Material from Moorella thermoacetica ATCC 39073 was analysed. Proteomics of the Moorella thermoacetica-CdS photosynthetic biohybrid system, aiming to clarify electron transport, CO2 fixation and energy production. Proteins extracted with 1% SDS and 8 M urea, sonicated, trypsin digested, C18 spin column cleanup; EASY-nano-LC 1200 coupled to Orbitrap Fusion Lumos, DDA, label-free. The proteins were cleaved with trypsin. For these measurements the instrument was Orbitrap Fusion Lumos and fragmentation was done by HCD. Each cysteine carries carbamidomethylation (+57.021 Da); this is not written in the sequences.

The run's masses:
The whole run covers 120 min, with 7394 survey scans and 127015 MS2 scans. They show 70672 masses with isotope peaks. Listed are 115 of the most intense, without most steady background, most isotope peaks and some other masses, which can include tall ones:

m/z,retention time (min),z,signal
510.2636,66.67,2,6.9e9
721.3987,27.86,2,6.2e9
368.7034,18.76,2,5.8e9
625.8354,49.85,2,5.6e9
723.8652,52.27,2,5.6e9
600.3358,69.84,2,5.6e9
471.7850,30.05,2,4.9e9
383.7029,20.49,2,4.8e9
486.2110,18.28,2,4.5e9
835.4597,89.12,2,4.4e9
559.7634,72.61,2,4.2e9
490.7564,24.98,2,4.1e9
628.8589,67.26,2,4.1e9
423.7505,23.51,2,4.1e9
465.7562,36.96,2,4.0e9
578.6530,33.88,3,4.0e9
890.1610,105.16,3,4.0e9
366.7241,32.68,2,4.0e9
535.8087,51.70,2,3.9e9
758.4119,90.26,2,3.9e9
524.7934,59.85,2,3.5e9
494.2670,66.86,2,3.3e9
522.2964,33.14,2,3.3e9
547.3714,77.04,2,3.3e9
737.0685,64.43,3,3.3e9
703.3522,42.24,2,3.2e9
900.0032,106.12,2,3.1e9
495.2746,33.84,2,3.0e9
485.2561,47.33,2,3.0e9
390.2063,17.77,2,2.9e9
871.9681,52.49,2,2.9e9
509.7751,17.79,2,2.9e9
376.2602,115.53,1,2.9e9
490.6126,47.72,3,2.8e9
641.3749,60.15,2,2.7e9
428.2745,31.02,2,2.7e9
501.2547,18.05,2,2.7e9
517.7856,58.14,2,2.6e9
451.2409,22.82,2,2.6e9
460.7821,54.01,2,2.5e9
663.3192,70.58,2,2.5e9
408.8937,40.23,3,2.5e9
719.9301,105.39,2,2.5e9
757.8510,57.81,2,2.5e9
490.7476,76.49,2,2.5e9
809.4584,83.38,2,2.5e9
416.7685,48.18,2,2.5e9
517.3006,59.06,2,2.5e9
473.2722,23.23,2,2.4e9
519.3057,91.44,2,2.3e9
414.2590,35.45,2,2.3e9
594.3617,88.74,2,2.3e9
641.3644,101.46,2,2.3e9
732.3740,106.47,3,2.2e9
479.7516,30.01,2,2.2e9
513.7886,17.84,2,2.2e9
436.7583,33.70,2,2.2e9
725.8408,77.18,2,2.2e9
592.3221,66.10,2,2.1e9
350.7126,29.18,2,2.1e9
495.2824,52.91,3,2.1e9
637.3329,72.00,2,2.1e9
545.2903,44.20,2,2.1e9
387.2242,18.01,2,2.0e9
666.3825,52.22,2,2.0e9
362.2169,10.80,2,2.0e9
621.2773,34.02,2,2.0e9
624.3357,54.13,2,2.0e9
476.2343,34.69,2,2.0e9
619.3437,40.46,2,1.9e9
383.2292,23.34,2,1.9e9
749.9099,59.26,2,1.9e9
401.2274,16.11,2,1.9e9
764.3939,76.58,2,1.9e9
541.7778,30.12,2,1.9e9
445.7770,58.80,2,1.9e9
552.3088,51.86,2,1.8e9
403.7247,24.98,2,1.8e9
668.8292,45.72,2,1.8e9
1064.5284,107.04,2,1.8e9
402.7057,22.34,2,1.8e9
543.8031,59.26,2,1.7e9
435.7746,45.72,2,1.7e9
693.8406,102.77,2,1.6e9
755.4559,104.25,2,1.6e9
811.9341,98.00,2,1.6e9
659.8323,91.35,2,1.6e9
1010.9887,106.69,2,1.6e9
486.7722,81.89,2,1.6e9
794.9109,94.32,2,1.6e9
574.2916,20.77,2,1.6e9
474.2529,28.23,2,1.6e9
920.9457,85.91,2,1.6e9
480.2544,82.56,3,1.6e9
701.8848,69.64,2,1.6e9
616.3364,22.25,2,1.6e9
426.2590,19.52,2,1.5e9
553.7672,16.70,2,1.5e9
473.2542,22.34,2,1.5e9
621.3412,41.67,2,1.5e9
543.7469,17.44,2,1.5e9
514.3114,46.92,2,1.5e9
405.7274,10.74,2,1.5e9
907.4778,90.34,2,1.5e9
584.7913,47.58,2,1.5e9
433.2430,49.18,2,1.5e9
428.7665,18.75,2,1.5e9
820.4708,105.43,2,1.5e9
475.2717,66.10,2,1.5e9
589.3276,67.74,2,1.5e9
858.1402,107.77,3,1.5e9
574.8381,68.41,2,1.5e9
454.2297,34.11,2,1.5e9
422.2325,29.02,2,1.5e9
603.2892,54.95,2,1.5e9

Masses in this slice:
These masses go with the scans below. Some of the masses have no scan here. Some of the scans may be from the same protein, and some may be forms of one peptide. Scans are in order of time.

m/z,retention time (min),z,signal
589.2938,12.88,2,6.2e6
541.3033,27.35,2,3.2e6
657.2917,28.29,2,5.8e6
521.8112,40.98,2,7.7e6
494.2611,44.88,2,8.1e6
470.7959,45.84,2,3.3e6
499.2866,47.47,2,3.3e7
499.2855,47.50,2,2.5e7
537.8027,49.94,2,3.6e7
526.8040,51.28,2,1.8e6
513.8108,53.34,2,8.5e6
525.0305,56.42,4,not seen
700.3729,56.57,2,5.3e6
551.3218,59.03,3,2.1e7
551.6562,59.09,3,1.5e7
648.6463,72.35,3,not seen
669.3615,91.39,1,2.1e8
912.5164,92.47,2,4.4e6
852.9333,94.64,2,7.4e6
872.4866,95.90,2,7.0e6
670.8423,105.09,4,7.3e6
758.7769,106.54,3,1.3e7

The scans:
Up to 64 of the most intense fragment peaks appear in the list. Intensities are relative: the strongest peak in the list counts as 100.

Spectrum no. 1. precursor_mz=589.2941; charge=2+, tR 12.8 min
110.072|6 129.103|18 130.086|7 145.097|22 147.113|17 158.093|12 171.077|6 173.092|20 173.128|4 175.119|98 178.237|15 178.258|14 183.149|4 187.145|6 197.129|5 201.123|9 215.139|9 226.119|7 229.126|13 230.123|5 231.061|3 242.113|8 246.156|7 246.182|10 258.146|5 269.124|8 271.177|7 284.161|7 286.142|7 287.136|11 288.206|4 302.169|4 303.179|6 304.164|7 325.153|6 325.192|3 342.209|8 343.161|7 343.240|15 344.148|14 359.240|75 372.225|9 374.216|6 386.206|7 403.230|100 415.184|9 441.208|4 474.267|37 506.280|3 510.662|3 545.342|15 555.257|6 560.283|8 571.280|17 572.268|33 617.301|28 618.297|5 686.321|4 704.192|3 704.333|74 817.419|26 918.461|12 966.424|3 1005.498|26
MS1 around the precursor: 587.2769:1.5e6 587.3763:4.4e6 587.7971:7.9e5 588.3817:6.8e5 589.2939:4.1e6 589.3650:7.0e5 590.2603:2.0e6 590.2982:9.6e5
Candidates, best first:
#1 TASTLSGGEAQR - 0.99
Protein: UvrABC system protein A (uvrA, Q2RLU9)
Fragment ions:
175.119 → y1
704.333 → y7
617.301 → y6
817.419 → y8
1005.498 → y10
145.097 → a2
173.092 → b2
158.093 → y1-17
918.461 → y9
560.283 → y5
242.113 → b3-18
343.161 → b4-18
284.161 → STL-18 internal
303.179 → y2
374.216 → y3
258.146 → LSG internal
302.169 → STL internal
686.321 → y7-18

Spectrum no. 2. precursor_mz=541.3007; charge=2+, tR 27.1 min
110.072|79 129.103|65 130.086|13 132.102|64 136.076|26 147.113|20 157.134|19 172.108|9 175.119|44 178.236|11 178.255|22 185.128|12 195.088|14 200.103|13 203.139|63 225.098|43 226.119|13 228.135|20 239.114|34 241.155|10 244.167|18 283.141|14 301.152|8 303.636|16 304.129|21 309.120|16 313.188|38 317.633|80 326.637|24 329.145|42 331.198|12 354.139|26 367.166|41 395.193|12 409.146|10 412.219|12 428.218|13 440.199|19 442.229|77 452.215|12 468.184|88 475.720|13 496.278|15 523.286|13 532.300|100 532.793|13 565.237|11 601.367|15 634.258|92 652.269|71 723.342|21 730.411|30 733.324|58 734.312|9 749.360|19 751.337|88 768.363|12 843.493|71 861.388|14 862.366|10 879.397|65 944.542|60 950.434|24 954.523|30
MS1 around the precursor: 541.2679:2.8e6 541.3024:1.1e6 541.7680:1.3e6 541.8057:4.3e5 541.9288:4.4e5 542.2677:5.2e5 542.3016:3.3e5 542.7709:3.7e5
Candidates, best first:
#1 HTIEVIVDR - 0.90
Protein: UvrABC system protein A (uvrA, Q2RLU9)
Fragment ions:
532.300 → parent-18^2
110.072 → imm(H)
843.493 → y7
944.542 → y8
175.119 → y1
239.114 → b2
730.411 → y6
601.367 → y5
532.793 → parent-17^2

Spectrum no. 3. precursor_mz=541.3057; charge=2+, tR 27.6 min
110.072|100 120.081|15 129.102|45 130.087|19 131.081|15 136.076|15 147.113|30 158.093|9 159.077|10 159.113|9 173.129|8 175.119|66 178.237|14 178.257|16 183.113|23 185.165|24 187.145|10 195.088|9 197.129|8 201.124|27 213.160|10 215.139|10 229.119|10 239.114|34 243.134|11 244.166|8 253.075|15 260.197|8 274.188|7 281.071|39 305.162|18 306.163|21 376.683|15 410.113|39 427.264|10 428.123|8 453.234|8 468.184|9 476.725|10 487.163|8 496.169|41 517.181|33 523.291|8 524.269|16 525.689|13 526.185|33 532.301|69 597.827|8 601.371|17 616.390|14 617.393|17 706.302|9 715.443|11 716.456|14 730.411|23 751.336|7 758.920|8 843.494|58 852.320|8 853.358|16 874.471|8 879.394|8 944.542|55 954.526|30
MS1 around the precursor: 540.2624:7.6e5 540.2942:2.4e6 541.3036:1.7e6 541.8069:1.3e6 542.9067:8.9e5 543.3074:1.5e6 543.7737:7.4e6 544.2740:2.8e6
Same precursor as scan 2. Shared peaks include that scan's b2, y1, y5, y6, y7 and y8.
Candidates, best first:
#1 HTIEVIVDR - 0.99
Protein: UvrABC system protein A (uvrA, Q2RLU9)
Fragment ions:
110.072 → imm(H)
532.301 → parent-18^2
175.119 → y1
843.494 → y7
944.542 → y8
239.114 → b2
730.411 → y6
601.371 → y5
158.093 → y1-17

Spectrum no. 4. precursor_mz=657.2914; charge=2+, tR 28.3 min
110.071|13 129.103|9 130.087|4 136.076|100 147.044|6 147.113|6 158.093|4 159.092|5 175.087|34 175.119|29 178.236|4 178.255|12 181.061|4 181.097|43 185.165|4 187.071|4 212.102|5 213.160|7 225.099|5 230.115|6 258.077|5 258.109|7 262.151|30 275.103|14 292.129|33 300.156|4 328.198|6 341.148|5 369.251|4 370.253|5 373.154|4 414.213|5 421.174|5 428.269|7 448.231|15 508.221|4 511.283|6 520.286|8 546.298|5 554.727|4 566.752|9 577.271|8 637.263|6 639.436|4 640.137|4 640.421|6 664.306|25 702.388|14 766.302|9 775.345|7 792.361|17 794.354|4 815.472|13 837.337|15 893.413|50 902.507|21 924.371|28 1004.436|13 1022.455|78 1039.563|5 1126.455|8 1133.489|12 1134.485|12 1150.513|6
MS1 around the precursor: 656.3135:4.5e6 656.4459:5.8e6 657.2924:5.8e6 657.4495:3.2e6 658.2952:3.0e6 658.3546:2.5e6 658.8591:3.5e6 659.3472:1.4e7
Candidates, best first:
#1 YQETQSEWSR - 0.99
Protein: UvrABC system protein A (uvrA, Q2RLU9)
Fragment ions:
136.076 → imm(Y)
1022.455 → y8
893.413 → y7
292.129 → b2
262.151 → y2
175.119 → y1
664.306 → y5
792.361 → y6
448.231 → y3
275.103 → b2-17
1004.436 → y8-18
1134.485 → y9-17 13C
1133.489 → y9-17
566.752 → y9-18^2
577.271 → y4
258.109 → QE internal
775.345 → y6-17
230.115 → TQ internal
1150.513 → y9
421.174 → b3
159.092 → imm(W)
212.102 → TQ-18 internal
158.093 → y1-17

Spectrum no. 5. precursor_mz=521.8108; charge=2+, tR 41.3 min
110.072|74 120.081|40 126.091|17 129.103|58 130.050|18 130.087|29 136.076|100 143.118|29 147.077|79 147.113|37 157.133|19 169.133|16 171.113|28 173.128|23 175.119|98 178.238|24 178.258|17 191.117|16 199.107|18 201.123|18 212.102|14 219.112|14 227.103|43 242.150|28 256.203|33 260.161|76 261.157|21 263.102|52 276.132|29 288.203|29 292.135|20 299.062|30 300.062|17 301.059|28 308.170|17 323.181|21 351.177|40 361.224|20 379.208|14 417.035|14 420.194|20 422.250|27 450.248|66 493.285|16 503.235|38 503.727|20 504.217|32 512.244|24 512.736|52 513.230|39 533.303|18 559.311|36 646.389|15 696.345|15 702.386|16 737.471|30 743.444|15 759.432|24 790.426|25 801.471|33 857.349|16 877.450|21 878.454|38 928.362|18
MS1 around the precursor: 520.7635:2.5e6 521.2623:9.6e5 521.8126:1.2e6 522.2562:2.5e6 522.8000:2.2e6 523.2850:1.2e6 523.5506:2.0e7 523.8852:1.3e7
Candidates, best first:
#1 LQVM[Oxidation]APIVR - 0.50
Protein: UvrABC system protein A (uvrA, Q2RLU9), if the peptide is right
Fragment ions:
175.119 → y1
801.471 → y7
737.471 → y7-64
242.150 → b2
702.386 → y6

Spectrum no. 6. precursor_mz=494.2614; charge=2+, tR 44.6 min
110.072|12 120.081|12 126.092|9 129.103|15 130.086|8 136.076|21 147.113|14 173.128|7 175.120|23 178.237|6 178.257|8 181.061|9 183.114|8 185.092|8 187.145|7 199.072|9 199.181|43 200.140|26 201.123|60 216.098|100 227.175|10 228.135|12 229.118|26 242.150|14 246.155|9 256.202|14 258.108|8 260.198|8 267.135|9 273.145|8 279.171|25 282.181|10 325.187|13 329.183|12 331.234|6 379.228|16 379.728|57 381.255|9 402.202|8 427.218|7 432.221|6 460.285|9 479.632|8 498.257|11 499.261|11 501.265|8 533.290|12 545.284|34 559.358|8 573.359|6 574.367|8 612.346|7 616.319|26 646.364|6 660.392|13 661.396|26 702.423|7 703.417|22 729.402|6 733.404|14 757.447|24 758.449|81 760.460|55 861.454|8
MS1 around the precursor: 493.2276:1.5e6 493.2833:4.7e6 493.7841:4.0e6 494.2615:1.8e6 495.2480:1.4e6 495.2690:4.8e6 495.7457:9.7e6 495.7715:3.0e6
Candidates, best first:
#1 EGAIAPWSR with an M+1 precursor - 0.50
Protein: UvrABC system protein A (uvrA, Q2RLU9), if the peptide is right
Fragment ions:
545.284 → y4
616.319 → y5
175.120 → y1
273.145 → y4^2
258.108 → b3
729.402 → y6

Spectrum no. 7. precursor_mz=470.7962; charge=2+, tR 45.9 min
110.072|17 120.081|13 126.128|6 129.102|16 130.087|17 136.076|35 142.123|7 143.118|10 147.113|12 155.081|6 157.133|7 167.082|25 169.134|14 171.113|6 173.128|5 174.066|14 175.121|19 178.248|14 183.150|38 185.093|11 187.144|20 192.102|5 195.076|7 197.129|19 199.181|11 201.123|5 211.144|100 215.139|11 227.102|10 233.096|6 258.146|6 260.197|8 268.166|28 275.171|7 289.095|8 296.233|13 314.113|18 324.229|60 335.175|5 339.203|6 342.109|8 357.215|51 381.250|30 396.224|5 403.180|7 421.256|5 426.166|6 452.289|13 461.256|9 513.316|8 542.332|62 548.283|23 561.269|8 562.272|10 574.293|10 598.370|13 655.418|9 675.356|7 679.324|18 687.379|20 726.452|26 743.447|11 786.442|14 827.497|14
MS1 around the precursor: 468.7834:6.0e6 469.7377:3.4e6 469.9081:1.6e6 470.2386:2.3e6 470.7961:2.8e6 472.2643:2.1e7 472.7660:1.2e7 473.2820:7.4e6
Candidates, best first:
#1 LTALPGIGAK - 0.99
Protein: Holliday junction branch migration complex subunit RuvA (ruvA, Q2RHT6)
Fragment ions:
542.332 → y6
381.250 → b4-18
268.166 → b3-18
726.452 → y8
187.144 → a2
197.129 → b2-18
130.087 → y1-17
129.102 → y1-18
827.497 → y9
147.113 → y1
215.139 → b2
655.418 → y7
275.171 → y3
339.203 → ALPG internal
258.146 → y3-17
396.224 → PGIGA internal
201.123 → y2-17

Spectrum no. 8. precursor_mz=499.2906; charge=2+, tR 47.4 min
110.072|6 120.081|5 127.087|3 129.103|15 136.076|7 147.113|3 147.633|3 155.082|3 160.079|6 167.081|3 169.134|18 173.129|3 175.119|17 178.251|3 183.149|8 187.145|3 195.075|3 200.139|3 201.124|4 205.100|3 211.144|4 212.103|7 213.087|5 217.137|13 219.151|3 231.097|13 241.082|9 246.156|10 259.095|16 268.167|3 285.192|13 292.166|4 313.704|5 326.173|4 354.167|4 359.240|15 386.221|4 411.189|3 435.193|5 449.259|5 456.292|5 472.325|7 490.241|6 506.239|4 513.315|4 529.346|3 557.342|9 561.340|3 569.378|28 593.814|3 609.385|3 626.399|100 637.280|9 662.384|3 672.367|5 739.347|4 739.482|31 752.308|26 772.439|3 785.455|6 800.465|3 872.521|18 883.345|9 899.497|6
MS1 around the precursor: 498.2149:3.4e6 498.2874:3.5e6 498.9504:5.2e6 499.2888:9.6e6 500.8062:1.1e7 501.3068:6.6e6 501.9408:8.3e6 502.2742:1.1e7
Candidates, best first:
#1 EEIGPILAR - 0.90
Protein: Holliday junction branch migration complex subunit RuvA (ruvA, Q2RHT6)
Fragment ions:
626.399 → y6
739.482 → y7
569.378 → y5
175.119 → y1
259.095 → b2
359.240 → y3
285.192 → y5^2
231.097 → a2
246.156 → y2
241.082 → b2-18
183.149 → PI-28 internal
472.325 → y4
313.704 → y6^2
354.167 → b3-18
211.144 → PI internal
155.082 → GP internal
411.189 → b4-18
127.087 → GP-28 internal
268.167 → IGP internal

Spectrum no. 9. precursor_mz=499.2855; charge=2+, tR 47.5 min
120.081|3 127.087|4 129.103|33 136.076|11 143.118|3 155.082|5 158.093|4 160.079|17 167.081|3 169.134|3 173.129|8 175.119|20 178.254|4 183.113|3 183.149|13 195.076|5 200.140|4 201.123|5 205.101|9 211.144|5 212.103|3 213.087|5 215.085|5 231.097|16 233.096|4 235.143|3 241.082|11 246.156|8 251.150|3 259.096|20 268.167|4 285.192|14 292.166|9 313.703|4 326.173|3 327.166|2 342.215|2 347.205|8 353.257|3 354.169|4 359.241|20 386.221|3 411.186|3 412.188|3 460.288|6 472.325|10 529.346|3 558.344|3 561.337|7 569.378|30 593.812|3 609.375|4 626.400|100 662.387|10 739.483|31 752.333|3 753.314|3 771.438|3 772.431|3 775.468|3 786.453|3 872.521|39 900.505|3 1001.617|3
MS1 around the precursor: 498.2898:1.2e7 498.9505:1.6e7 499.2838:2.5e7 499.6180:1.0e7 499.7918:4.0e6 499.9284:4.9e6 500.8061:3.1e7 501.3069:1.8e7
The same precursor as scan 8 and at about the same time. Recurring here: scan 8's y2, y3, y4, y5, y5^2, y6, y6^2 and y7.
Candidates, best first:
#1 EEIGPILAR - 0.90
Protein: Holliday junction branch migration complex subunit RuvA (ruvA, Q2RHT6)
Fragment ions:
626.400 → y6
739.483 → y7
569.378 → y5
175.119 → y1
259.096 → b2
359.241 → y3
231.097 → a2
285.192 → y5^2
183.149 → PI-28 internal
241.082 → b2-18
472.325 → y4
246.156 → y2
211.144 → PI internal
155.082 → GP internal
313.703 → y6^2
609.375 → y6-17
354.169 → b3-18
268.167 → IGP internal
158.093 → y1-17
127.087 → GP-28 internal
411.186 → b4-18
342.215 → y3-17

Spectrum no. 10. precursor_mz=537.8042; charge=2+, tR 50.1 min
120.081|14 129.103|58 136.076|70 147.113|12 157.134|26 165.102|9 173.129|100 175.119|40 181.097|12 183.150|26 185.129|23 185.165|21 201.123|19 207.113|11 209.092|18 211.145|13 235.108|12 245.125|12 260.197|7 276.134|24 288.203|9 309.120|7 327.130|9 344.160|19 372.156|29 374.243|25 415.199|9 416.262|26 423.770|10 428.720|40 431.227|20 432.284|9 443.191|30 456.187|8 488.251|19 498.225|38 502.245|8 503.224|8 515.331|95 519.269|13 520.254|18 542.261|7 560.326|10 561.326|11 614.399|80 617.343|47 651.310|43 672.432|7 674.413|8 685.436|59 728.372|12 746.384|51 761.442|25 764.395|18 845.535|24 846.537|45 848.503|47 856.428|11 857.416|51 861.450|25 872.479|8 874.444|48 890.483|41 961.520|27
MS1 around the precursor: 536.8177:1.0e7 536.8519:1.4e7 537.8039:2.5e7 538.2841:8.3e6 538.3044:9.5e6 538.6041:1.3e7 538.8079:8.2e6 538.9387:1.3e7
Candidates, best first:
#1 LAESLETALK - 0.90
Protein: UvrABC system protein A (uvrA, Q2RLU9)
Fragment ions:
129.103 → y1-18
890.483 → y8
961.520 → y9
157.134 → a2
761.442 → y7
185.129 → b2
147.113 → y1
561.326 → y5
432.284 → y4
674.413 → y6
872.479 → y8-18
260.197 → y2
Probably co-isolated: EPYAVVQLR (2+), giving y1 175.119, y2 288.203, y3 416.262, y4 515.331, y5 614.399, y6 685.436, y7 848.503

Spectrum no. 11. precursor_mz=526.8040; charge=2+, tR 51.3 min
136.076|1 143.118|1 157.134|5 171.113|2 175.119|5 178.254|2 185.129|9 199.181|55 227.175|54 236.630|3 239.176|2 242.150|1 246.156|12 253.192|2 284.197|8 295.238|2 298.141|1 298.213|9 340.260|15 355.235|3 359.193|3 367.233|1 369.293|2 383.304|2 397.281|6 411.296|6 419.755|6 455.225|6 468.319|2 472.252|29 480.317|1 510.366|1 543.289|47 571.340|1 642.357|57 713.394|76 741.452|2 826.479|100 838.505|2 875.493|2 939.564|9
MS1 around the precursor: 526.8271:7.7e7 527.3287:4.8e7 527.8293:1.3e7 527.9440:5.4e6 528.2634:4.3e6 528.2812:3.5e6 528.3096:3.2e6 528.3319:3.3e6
Candidates, best first:
#1 VDPGLVIPDK - 0.90
Protein: UvrABC system protein A (uvrA, Q2RLU9)
Fragment ions:
419.755 → y8^2
359.193 → y3
741.452 → y7
838.505 → y8
571.340 → y5
Probably co-isolated: ILLAVAPEAR (2+), giving y1 175.119, b2 227.175, y2 246.156, b3 340.260, b4 411.296, y4 472.252, b5 510.366, y5 543.289, y6 642.357, y7 713.394, y8 826.479, y9 939.564

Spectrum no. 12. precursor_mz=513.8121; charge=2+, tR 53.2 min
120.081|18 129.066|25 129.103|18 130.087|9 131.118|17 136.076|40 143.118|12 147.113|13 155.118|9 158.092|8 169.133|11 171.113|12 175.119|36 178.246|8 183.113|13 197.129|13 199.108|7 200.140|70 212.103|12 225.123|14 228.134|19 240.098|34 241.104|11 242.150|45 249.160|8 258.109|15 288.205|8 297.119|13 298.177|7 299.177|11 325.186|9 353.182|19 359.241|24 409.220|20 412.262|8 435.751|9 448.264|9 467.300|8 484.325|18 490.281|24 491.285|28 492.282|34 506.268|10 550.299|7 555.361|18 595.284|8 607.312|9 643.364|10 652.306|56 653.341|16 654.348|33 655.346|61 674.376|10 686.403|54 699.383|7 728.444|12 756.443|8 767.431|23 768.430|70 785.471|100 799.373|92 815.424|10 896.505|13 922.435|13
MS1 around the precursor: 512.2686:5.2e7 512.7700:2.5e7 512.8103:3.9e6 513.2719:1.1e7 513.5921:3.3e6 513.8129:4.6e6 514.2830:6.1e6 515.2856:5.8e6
Candidates, best first:
#1 LQVMAPIVR - 0.99
Protein: UvrABC system protein A (uvrA, Q2RLU9)
Fragment ions:
785.471 → y7
686.403 → y6
242.150 → b2
175.119 → y1
555.361 → y5
484.325 → y4
225.123 → b2-17
896.505 → y8-17
158.092 → y1-17
467.300 → y4-17
Probably co-isolated: NLFGADAYR (2+), giving b2 228.134, y3 409.220, y5 595.284, y6 652.306, y7 799.373

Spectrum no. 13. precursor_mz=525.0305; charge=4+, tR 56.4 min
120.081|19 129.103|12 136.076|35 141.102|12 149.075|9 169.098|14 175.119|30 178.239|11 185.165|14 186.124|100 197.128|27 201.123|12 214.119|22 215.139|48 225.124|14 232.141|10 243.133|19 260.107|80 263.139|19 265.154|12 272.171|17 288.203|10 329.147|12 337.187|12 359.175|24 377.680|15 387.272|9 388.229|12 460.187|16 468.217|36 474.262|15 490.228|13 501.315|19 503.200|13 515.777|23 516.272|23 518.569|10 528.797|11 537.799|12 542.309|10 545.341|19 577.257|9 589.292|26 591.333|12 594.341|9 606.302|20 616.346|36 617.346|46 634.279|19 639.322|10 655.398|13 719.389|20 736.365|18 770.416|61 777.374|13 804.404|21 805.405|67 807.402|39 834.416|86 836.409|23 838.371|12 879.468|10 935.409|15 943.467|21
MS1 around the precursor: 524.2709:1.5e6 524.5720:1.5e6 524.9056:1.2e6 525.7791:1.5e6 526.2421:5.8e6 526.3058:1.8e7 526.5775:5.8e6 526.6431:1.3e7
Candidates, best first:
#1 ELKPEHLQVILYGSGEER - 0.90
Protein: UvrABC system protein A (uvrA, Q2RLU9)
Fragment ions:
215.139 → a2
136.076 → imm(Y)
175.119 → y1
243.133 → b2
634.279 → y6
225.124 → b2-18
490.228 → y4
537.799 → b9^2
528.797 → b9-18^2
594.341 → b10^2
577.257 → y5

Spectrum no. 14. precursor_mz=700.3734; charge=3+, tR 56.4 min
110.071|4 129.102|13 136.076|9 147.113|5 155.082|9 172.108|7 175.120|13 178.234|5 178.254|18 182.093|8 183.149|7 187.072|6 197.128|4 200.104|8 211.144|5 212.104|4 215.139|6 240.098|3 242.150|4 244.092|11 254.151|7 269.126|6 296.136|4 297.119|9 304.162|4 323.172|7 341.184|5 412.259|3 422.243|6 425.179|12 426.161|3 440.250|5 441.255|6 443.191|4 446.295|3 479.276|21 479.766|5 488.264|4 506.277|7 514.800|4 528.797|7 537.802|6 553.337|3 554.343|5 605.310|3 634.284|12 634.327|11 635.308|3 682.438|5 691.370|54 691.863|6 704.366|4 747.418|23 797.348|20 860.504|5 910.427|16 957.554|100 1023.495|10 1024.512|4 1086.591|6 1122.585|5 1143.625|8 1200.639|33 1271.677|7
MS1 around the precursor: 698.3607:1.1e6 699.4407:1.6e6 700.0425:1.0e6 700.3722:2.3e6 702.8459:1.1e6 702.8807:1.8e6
Candidates, best first:
#1 ELKPEHLQVILYGSGEER with an M+2 precursor - 0.90
Protein: UvrABC system protein A (uvrA, Q2RLU9)
Fragment ions:
797.348 → y7
910.427 → y8
175.120 → y1
634.284 → y6
1023.495 → y9
136.076 → imm(Y)
528.797 → b9-18^2
215.139 → a2
537.802 → b9^2
1122.585 → y10
304.162 → y2
488.264 → b8^2
110.071 → imm(H)

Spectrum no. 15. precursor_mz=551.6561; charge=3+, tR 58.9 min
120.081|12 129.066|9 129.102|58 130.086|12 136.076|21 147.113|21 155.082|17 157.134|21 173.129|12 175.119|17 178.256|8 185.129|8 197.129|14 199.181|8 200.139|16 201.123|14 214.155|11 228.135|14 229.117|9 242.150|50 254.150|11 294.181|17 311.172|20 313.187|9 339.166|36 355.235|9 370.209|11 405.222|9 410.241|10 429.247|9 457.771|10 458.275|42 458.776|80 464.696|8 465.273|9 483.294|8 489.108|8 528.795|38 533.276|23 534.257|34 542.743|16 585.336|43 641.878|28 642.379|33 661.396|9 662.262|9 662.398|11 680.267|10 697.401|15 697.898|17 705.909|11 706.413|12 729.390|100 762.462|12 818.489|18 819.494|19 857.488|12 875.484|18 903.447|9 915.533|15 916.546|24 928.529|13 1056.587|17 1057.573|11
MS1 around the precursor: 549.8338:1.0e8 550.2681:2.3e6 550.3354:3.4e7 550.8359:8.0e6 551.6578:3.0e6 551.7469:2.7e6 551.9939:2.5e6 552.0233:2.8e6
Candidates, best first:
#1 GALQILGAAKPEQLSR with an M+1 precursor - 0.99
Protein: Holliday junction branch migration complex subunit RuvA (ruvA, Q2RHT6)
Fragment ions:
729.390 → y6
242.150 → b3
585.336 → y11^2
528.795 → y10^2
642.379 → y12^2 13C
641.878 → y12^2
697.898 → y13-17^2 13C
175.119 → y1
1056.587 → y10
697.401 → y13-17^2
928.529 → y8
857.488 → y7
706.413 → y13^2 13C
705.909 → y13^2
370.209 → b4
214.155 → a3
313.187 → ALQ internal
129.066 → b2
355.235 → LQI internal
429.247 → y7^2
483.294 → b5

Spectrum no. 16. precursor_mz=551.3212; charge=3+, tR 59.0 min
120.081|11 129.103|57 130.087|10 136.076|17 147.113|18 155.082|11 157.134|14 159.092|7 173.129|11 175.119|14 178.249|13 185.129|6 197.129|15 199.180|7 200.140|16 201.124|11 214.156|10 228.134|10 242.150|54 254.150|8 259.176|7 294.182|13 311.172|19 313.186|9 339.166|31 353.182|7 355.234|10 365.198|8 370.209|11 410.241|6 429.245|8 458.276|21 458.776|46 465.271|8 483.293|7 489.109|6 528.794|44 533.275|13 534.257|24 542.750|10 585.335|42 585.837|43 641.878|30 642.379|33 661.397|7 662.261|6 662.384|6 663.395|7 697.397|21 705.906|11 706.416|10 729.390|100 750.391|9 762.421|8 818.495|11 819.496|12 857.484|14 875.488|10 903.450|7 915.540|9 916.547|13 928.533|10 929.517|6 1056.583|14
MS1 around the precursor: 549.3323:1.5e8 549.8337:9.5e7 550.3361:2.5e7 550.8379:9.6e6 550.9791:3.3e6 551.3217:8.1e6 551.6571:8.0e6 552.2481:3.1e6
Candidates, best first:
#1 GALQILGAAKPEQLSR - 0.99
Protein: Holliday junction branch migration complex subunit RuvA (ruvA, Q2RHT6)
Fragment ions:
729.390 → y6
242.150 → b3
528.794 → y10^2
585.837 → y11^2 13C
585.335 → y11^2
642.379 → y12^2 13C
641.878 → y12^2
697.397 → y13-17^2
175.119 → y1
1056.583 → y10
857.484 → y7
370.209 → b4
705.906 → y13^2
214.156 → a3
355.234 → LQI internal
313.186 → ALQ internal
429.245 → y7^2
365.198 → y6^2
353.182 → b4-17
483.293 → b5

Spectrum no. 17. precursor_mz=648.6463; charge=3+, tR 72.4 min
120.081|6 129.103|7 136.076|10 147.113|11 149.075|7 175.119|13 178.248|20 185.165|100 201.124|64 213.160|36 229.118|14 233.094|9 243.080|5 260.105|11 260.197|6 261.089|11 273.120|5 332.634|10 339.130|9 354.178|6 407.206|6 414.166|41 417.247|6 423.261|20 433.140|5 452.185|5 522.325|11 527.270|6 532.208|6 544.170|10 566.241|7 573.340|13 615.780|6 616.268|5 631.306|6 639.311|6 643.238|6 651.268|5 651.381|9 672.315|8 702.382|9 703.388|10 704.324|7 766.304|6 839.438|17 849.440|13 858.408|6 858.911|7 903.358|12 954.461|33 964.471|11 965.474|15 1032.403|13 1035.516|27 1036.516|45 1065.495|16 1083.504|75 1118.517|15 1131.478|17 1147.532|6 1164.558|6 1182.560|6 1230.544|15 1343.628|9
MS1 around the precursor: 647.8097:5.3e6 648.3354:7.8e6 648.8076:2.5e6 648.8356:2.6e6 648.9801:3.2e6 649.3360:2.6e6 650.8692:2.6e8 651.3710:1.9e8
Candidates, best first:
#1 DLGNTVIVVEHDEDTMR with an M+1 precursor - 0.95
Protein: UvrABC system protein A (uvrA, Q2RLU9)
Fragment ions:
201.124 → a2
1131.478 → y9
1230.544 → y10
229.118 → b2
175.119 → y1
1032.403 → y8
903.358 → y7
1343.628 → y11
672.315 → y11^2
566.241 → y9^2
766.304 → y6
407.206 → y3
615.780 → y10^2
452.185 → y7^2
273.120 → GNT internal

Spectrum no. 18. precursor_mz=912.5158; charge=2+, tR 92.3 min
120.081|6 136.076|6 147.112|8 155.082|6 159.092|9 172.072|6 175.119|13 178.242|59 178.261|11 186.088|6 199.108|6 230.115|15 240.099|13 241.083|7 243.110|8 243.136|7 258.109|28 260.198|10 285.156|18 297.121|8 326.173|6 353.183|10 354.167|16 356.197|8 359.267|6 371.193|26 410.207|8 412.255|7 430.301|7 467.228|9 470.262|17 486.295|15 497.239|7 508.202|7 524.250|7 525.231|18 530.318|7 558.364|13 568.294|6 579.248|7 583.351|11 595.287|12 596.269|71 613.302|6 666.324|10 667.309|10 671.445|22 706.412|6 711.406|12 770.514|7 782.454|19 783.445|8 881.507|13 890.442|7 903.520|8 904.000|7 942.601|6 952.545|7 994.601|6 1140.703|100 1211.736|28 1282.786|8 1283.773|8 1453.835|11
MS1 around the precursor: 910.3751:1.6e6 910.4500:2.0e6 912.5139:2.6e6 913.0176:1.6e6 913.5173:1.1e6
Candidates, best first:
#1 QELGNAAPTTAVLQAVLK - 0.99
Protein: Holliday junction branch migration complex subunit RuvA (ruvA, Q2RHT6)
Fragment ions:
1140.703 → y11
596.269 → b6-17
258.109 → b2
1211.736 → y12
371.193 → b3
671.445 → y6
285.156 → LGN internal
525.231 → b5-17
470.262 → PTTAV internal
354.167 → b3-17
230.115 → a2
240.099 → b2-18
558.364 → y5
595.287 → b6-18
583.351 → PTTAVL internal
1453.835 → y15
353.183 → b3-18
667.309 → b7-17
666.324 → b7-18
260.198 → y2
147.112 → y1
410.207 → b4-18
356.197 → LGNA internal
903.520 → parent-18^2
1282.786 → y13
243.110 → GNA internal
430.301 → y4
243.136 → EL internal
241.083 → b2-17
524.250 → b5-18
904.000 → parent-17^2
412.255 → AVLQ internal
770.514 → y7
613.302 → b6
172.072 → GN internal
359.267 → y3
186.088 → NA internal
199.108 → PT internal
942.601 → y9

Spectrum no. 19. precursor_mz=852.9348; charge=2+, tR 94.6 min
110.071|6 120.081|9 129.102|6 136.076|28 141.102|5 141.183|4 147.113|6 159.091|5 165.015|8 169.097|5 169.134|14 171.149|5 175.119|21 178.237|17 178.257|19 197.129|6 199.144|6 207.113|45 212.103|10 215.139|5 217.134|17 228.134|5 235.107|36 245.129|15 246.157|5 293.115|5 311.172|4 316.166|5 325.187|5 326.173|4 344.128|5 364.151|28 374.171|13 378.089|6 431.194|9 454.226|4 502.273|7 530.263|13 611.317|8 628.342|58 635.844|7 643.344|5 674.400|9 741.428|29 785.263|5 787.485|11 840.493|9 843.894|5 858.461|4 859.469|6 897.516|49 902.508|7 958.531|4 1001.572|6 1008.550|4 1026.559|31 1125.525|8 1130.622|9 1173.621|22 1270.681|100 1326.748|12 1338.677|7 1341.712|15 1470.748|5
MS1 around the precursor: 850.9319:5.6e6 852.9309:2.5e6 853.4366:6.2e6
Candidates, best first:
#1 AYEAPFEGVIPNLER - 0.99
Protein: UvrABC system protein A (uvrA, Q2RLU9)
Fragment ions:
1270.681 → y11
628.342 → y5
897.516 → y8
207.113 → a2
235.107 → b2
1026.559 → y9
741.428 → y6
364.151 → b3
136.076 → imm(Y)
1173.621 → y10
175.119 → y1
217.134 → PF-28 internal
1341.712 → y12
245.129 → PF internal
374.171 → PFE internal
530.263 → PFEGV internal
212.103 → PN internal
120.081 → imm(F)
431.194 → PFEG internal
840.493 → y7
611.317 → y5-17
635.844 → y11^2
169.097 → AP internal
316.166 → APF internal
228.134 → NL internal
141.102 → AP-28 internal
1470.748 → y13
293.115 → YE internal
325.187 → IPN internal
643.344 → PFEGVI internal
1008.550 → y9-18

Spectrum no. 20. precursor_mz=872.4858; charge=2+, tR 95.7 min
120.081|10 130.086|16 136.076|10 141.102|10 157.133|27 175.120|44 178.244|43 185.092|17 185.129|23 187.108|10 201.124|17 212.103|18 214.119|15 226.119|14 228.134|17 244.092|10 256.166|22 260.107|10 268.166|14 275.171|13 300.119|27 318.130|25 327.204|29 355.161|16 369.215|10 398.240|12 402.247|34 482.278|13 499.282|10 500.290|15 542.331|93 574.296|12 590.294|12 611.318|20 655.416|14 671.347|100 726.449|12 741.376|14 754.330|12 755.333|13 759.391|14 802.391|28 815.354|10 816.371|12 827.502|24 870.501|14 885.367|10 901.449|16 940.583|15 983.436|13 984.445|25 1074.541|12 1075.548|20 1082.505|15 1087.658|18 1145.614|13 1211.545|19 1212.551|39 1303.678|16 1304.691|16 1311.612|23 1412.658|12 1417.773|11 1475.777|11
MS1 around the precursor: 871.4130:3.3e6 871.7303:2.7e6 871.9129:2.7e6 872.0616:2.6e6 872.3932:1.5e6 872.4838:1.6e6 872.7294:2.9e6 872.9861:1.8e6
Against scan 7, the neutral mass is about 803.38 Da heavier. Shared peaks include scan 7's y3, y6, y7, y8 and y9.
Candidates, best first:
#1 AIAAGDSAFLTALPGIGAK - 0.99
Protein: Holliday junction branch migration complex subunit RuvA (ruvA, Q2RHT6)
Fragment ions:
542.331 → y6
327.204 → b4
157.133 → a2
827.502 → y9
185.129 → b2
256.166 → b3
1087.658 → y11
201.124 → y2-17
228.134 → GIG internal
130.086 → y1-17
940.583 → y10
655.416 → y7
268.166 → LPG internal
275.171 → y3
726.449 → y8
1417.773 → y15
120.081 → imm(F)
244.092 → AGD internal

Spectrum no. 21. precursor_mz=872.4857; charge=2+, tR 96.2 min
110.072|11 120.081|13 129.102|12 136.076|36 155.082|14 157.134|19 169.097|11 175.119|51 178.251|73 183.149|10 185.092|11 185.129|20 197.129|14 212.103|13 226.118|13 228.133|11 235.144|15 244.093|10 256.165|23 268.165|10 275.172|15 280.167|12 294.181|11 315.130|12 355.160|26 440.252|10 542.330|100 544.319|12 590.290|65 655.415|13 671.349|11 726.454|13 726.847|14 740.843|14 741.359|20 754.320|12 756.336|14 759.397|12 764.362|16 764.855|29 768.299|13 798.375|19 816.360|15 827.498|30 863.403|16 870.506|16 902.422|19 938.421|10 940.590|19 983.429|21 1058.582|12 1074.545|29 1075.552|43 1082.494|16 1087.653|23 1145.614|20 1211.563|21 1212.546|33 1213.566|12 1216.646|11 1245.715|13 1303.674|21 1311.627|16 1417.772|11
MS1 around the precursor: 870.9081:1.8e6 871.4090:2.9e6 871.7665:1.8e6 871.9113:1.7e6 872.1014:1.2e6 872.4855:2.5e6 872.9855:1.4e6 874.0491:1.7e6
Same precursor as scan 20. Shared peaks include that scan's y3, y6, y7, y8, y9, y10, y11 and y15.
Candidates, best first:
#1 AIAAGDSAFLTALPGIGAK - 0.99
Protein: Holliday junction branch migration complex subunit RuvA (ruvA, Q2RHT6)
Fragment ions:
542.330 → y6
827.498 → y9
256.165 → b3
1087.653 → y11
185.129 → b2
157.134 → a2
940.590 → y10
275.172 → y3
655.415 → y7
726.454 → y8
120.081 → imm(F)
1245.715 → y13
129.102 → y1-18
315.130 → AAGD internal
1417.772 → y15
228.133 → GIG internal
244.093 → AGD internal
268.165 → LPG internal

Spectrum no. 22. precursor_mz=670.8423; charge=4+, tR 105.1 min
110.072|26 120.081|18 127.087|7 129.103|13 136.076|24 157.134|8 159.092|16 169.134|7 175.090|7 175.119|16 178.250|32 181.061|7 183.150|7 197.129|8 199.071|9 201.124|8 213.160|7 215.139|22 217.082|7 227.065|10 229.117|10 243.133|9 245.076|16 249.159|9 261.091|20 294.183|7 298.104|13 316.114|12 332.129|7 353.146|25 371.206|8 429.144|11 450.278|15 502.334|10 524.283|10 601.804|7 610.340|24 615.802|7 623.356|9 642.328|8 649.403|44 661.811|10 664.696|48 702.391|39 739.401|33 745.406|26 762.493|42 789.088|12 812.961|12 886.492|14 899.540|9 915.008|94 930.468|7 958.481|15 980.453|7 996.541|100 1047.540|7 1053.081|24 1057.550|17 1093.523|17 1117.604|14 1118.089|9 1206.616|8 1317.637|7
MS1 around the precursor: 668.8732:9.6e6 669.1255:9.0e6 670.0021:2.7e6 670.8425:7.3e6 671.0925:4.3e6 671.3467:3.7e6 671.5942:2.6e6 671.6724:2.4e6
Candidates, best first:
#1 EDAMELYGFTRPEELHLFTLLR - 0.99
Protein: Holliday junction branch migration complex subunit RuvA (ruvA, Q2RHT6)
Fragment ions:
996.541 → y16^2
915.008 → y15^2
664.696 → y16^3
649.403 → y5
762.493 → y6
702.391 → y17^3
745.406 → y18^3
110.072 → imm(H)
1053.081 → y17^2
136.076 → imm(Y)
610.340 → y15^3
215.139 → TL internal
261.091 → ME internal
120.081 → imm(F)
175.119 → y1
245.076 → b2
450.278 → y7^2
886.492 → y14^2
1117.604 → y18^2
298.104 → b3-18
316.114 → b3
812.961 → y13^2
789.088 → y19^3
429.144 → b4-18
227.065 → b2-18
502.334 → y4
899.540 → y7
243.133 → EL internal
197.129 → TL-18 internal
332.129 → AME internal
217.082 → a2

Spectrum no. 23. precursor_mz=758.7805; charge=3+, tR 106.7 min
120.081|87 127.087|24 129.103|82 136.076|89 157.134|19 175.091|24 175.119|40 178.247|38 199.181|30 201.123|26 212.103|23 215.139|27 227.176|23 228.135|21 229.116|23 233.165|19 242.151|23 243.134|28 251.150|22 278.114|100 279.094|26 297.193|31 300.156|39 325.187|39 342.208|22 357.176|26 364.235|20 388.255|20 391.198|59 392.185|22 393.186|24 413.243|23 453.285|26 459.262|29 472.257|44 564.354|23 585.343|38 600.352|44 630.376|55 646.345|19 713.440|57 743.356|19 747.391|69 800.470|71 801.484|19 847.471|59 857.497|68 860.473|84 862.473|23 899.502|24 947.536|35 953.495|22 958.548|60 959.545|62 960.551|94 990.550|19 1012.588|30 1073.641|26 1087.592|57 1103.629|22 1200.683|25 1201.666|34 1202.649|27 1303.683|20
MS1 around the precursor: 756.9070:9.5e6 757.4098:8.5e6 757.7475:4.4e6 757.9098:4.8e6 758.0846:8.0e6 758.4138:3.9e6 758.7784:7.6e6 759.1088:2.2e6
Candidates, best first:
#1 LHLVTPEGILLETGGIGWLVR with an M+1 precursor - 0.90
Protein: Holliday junction branch migration complex subunit RuvA (ruvA, Q2RHT6)
Fragment ions:
960.551 → b9
800.470 → y7
857.497 → y8
959.545 → y9 13C
958.548 → y9
847.471 → b8
1087.592 → y10
630.376 → y5
175.119 → y1
300.156 → EGI internal
1073.641 → b10
1200.683 → y11
564.354 → b5
413.243 → EGIL internal
251.150 → b2
228.135 → GGI internal
364.235 → b3

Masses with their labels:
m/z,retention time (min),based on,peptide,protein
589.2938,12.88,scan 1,TASTLSGGEAQR,uvrA
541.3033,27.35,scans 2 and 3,HTIEVIVDR,uvrA
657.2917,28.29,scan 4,YQETQSEWSR,uvrA
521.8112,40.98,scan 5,LQVM[Oxidation]APIVR (only a guess),"uvrA, if the peptide is right"
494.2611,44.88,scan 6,EGAIAPWSR with an M+1 precursor (uncertain),"uvrA, if the peptide is right"
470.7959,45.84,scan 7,LTALPGIGAK,ruvA
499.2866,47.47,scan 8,EEIGPILAR,ruvA
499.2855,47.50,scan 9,EEIGPILAR,ruvA
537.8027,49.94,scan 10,LAESLETALK,uvrA
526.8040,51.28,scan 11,VDPGLVIPDK,uvrA
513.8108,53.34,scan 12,LQVMAPIVR,uvrA
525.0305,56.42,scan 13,ELKPEHLQVILYGSGEER,uvrA
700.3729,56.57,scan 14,ELKPEHLQVILYGSGEER with an M+2 precursor,uvrA
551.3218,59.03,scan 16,GALQILGAAKPEQLSR,ruvA
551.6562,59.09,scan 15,GALQILGAAKPEQLSR with an M+1 precursor,ruvA
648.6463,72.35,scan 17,DLGNTVIVVEHDEDTMR with an M+1 precursor,uvrA
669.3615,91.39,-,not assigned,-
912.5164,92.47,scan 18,QELGNAAPTTAVLQAVLK,ruvA
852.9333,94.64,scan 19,AYEAPFEGVIPNLER,uvrA
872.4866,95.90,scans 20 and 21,AIAAGDSAFLTALPGIGAK,ruvA
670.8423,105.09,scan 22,EDAMELYGFTRPEELHLFTLLR,ruvA
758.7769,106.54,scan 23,LHLVTPEGILLETGGIGWLVR with an M+1 precursor,ruvA

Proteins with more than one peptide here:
- Scans 1, 2, 3, 4, 10, 11, 12, 13, 14, 17 and 19: 9 peptides of UvrABC system protein A (uvrA, Q2RLU9). These scans cover residues 150-158, 200-208, 219-228, 288-297, 337-354, 368-382, 384-393, 482-493 and 535-551 of its 971 residues. Scans 5 and 6 may belong here too.
- Scans 7, 8, 9, 15, 16, 18, 20, 21, 22 and 23: 7 peptides of Holliday junction branch migration complex subunit RuvA (ruvA, Q2RHT6). These scans cover residues 9-29, 53-74, 83-117, 166-174 and 177-194 of its 202 residues.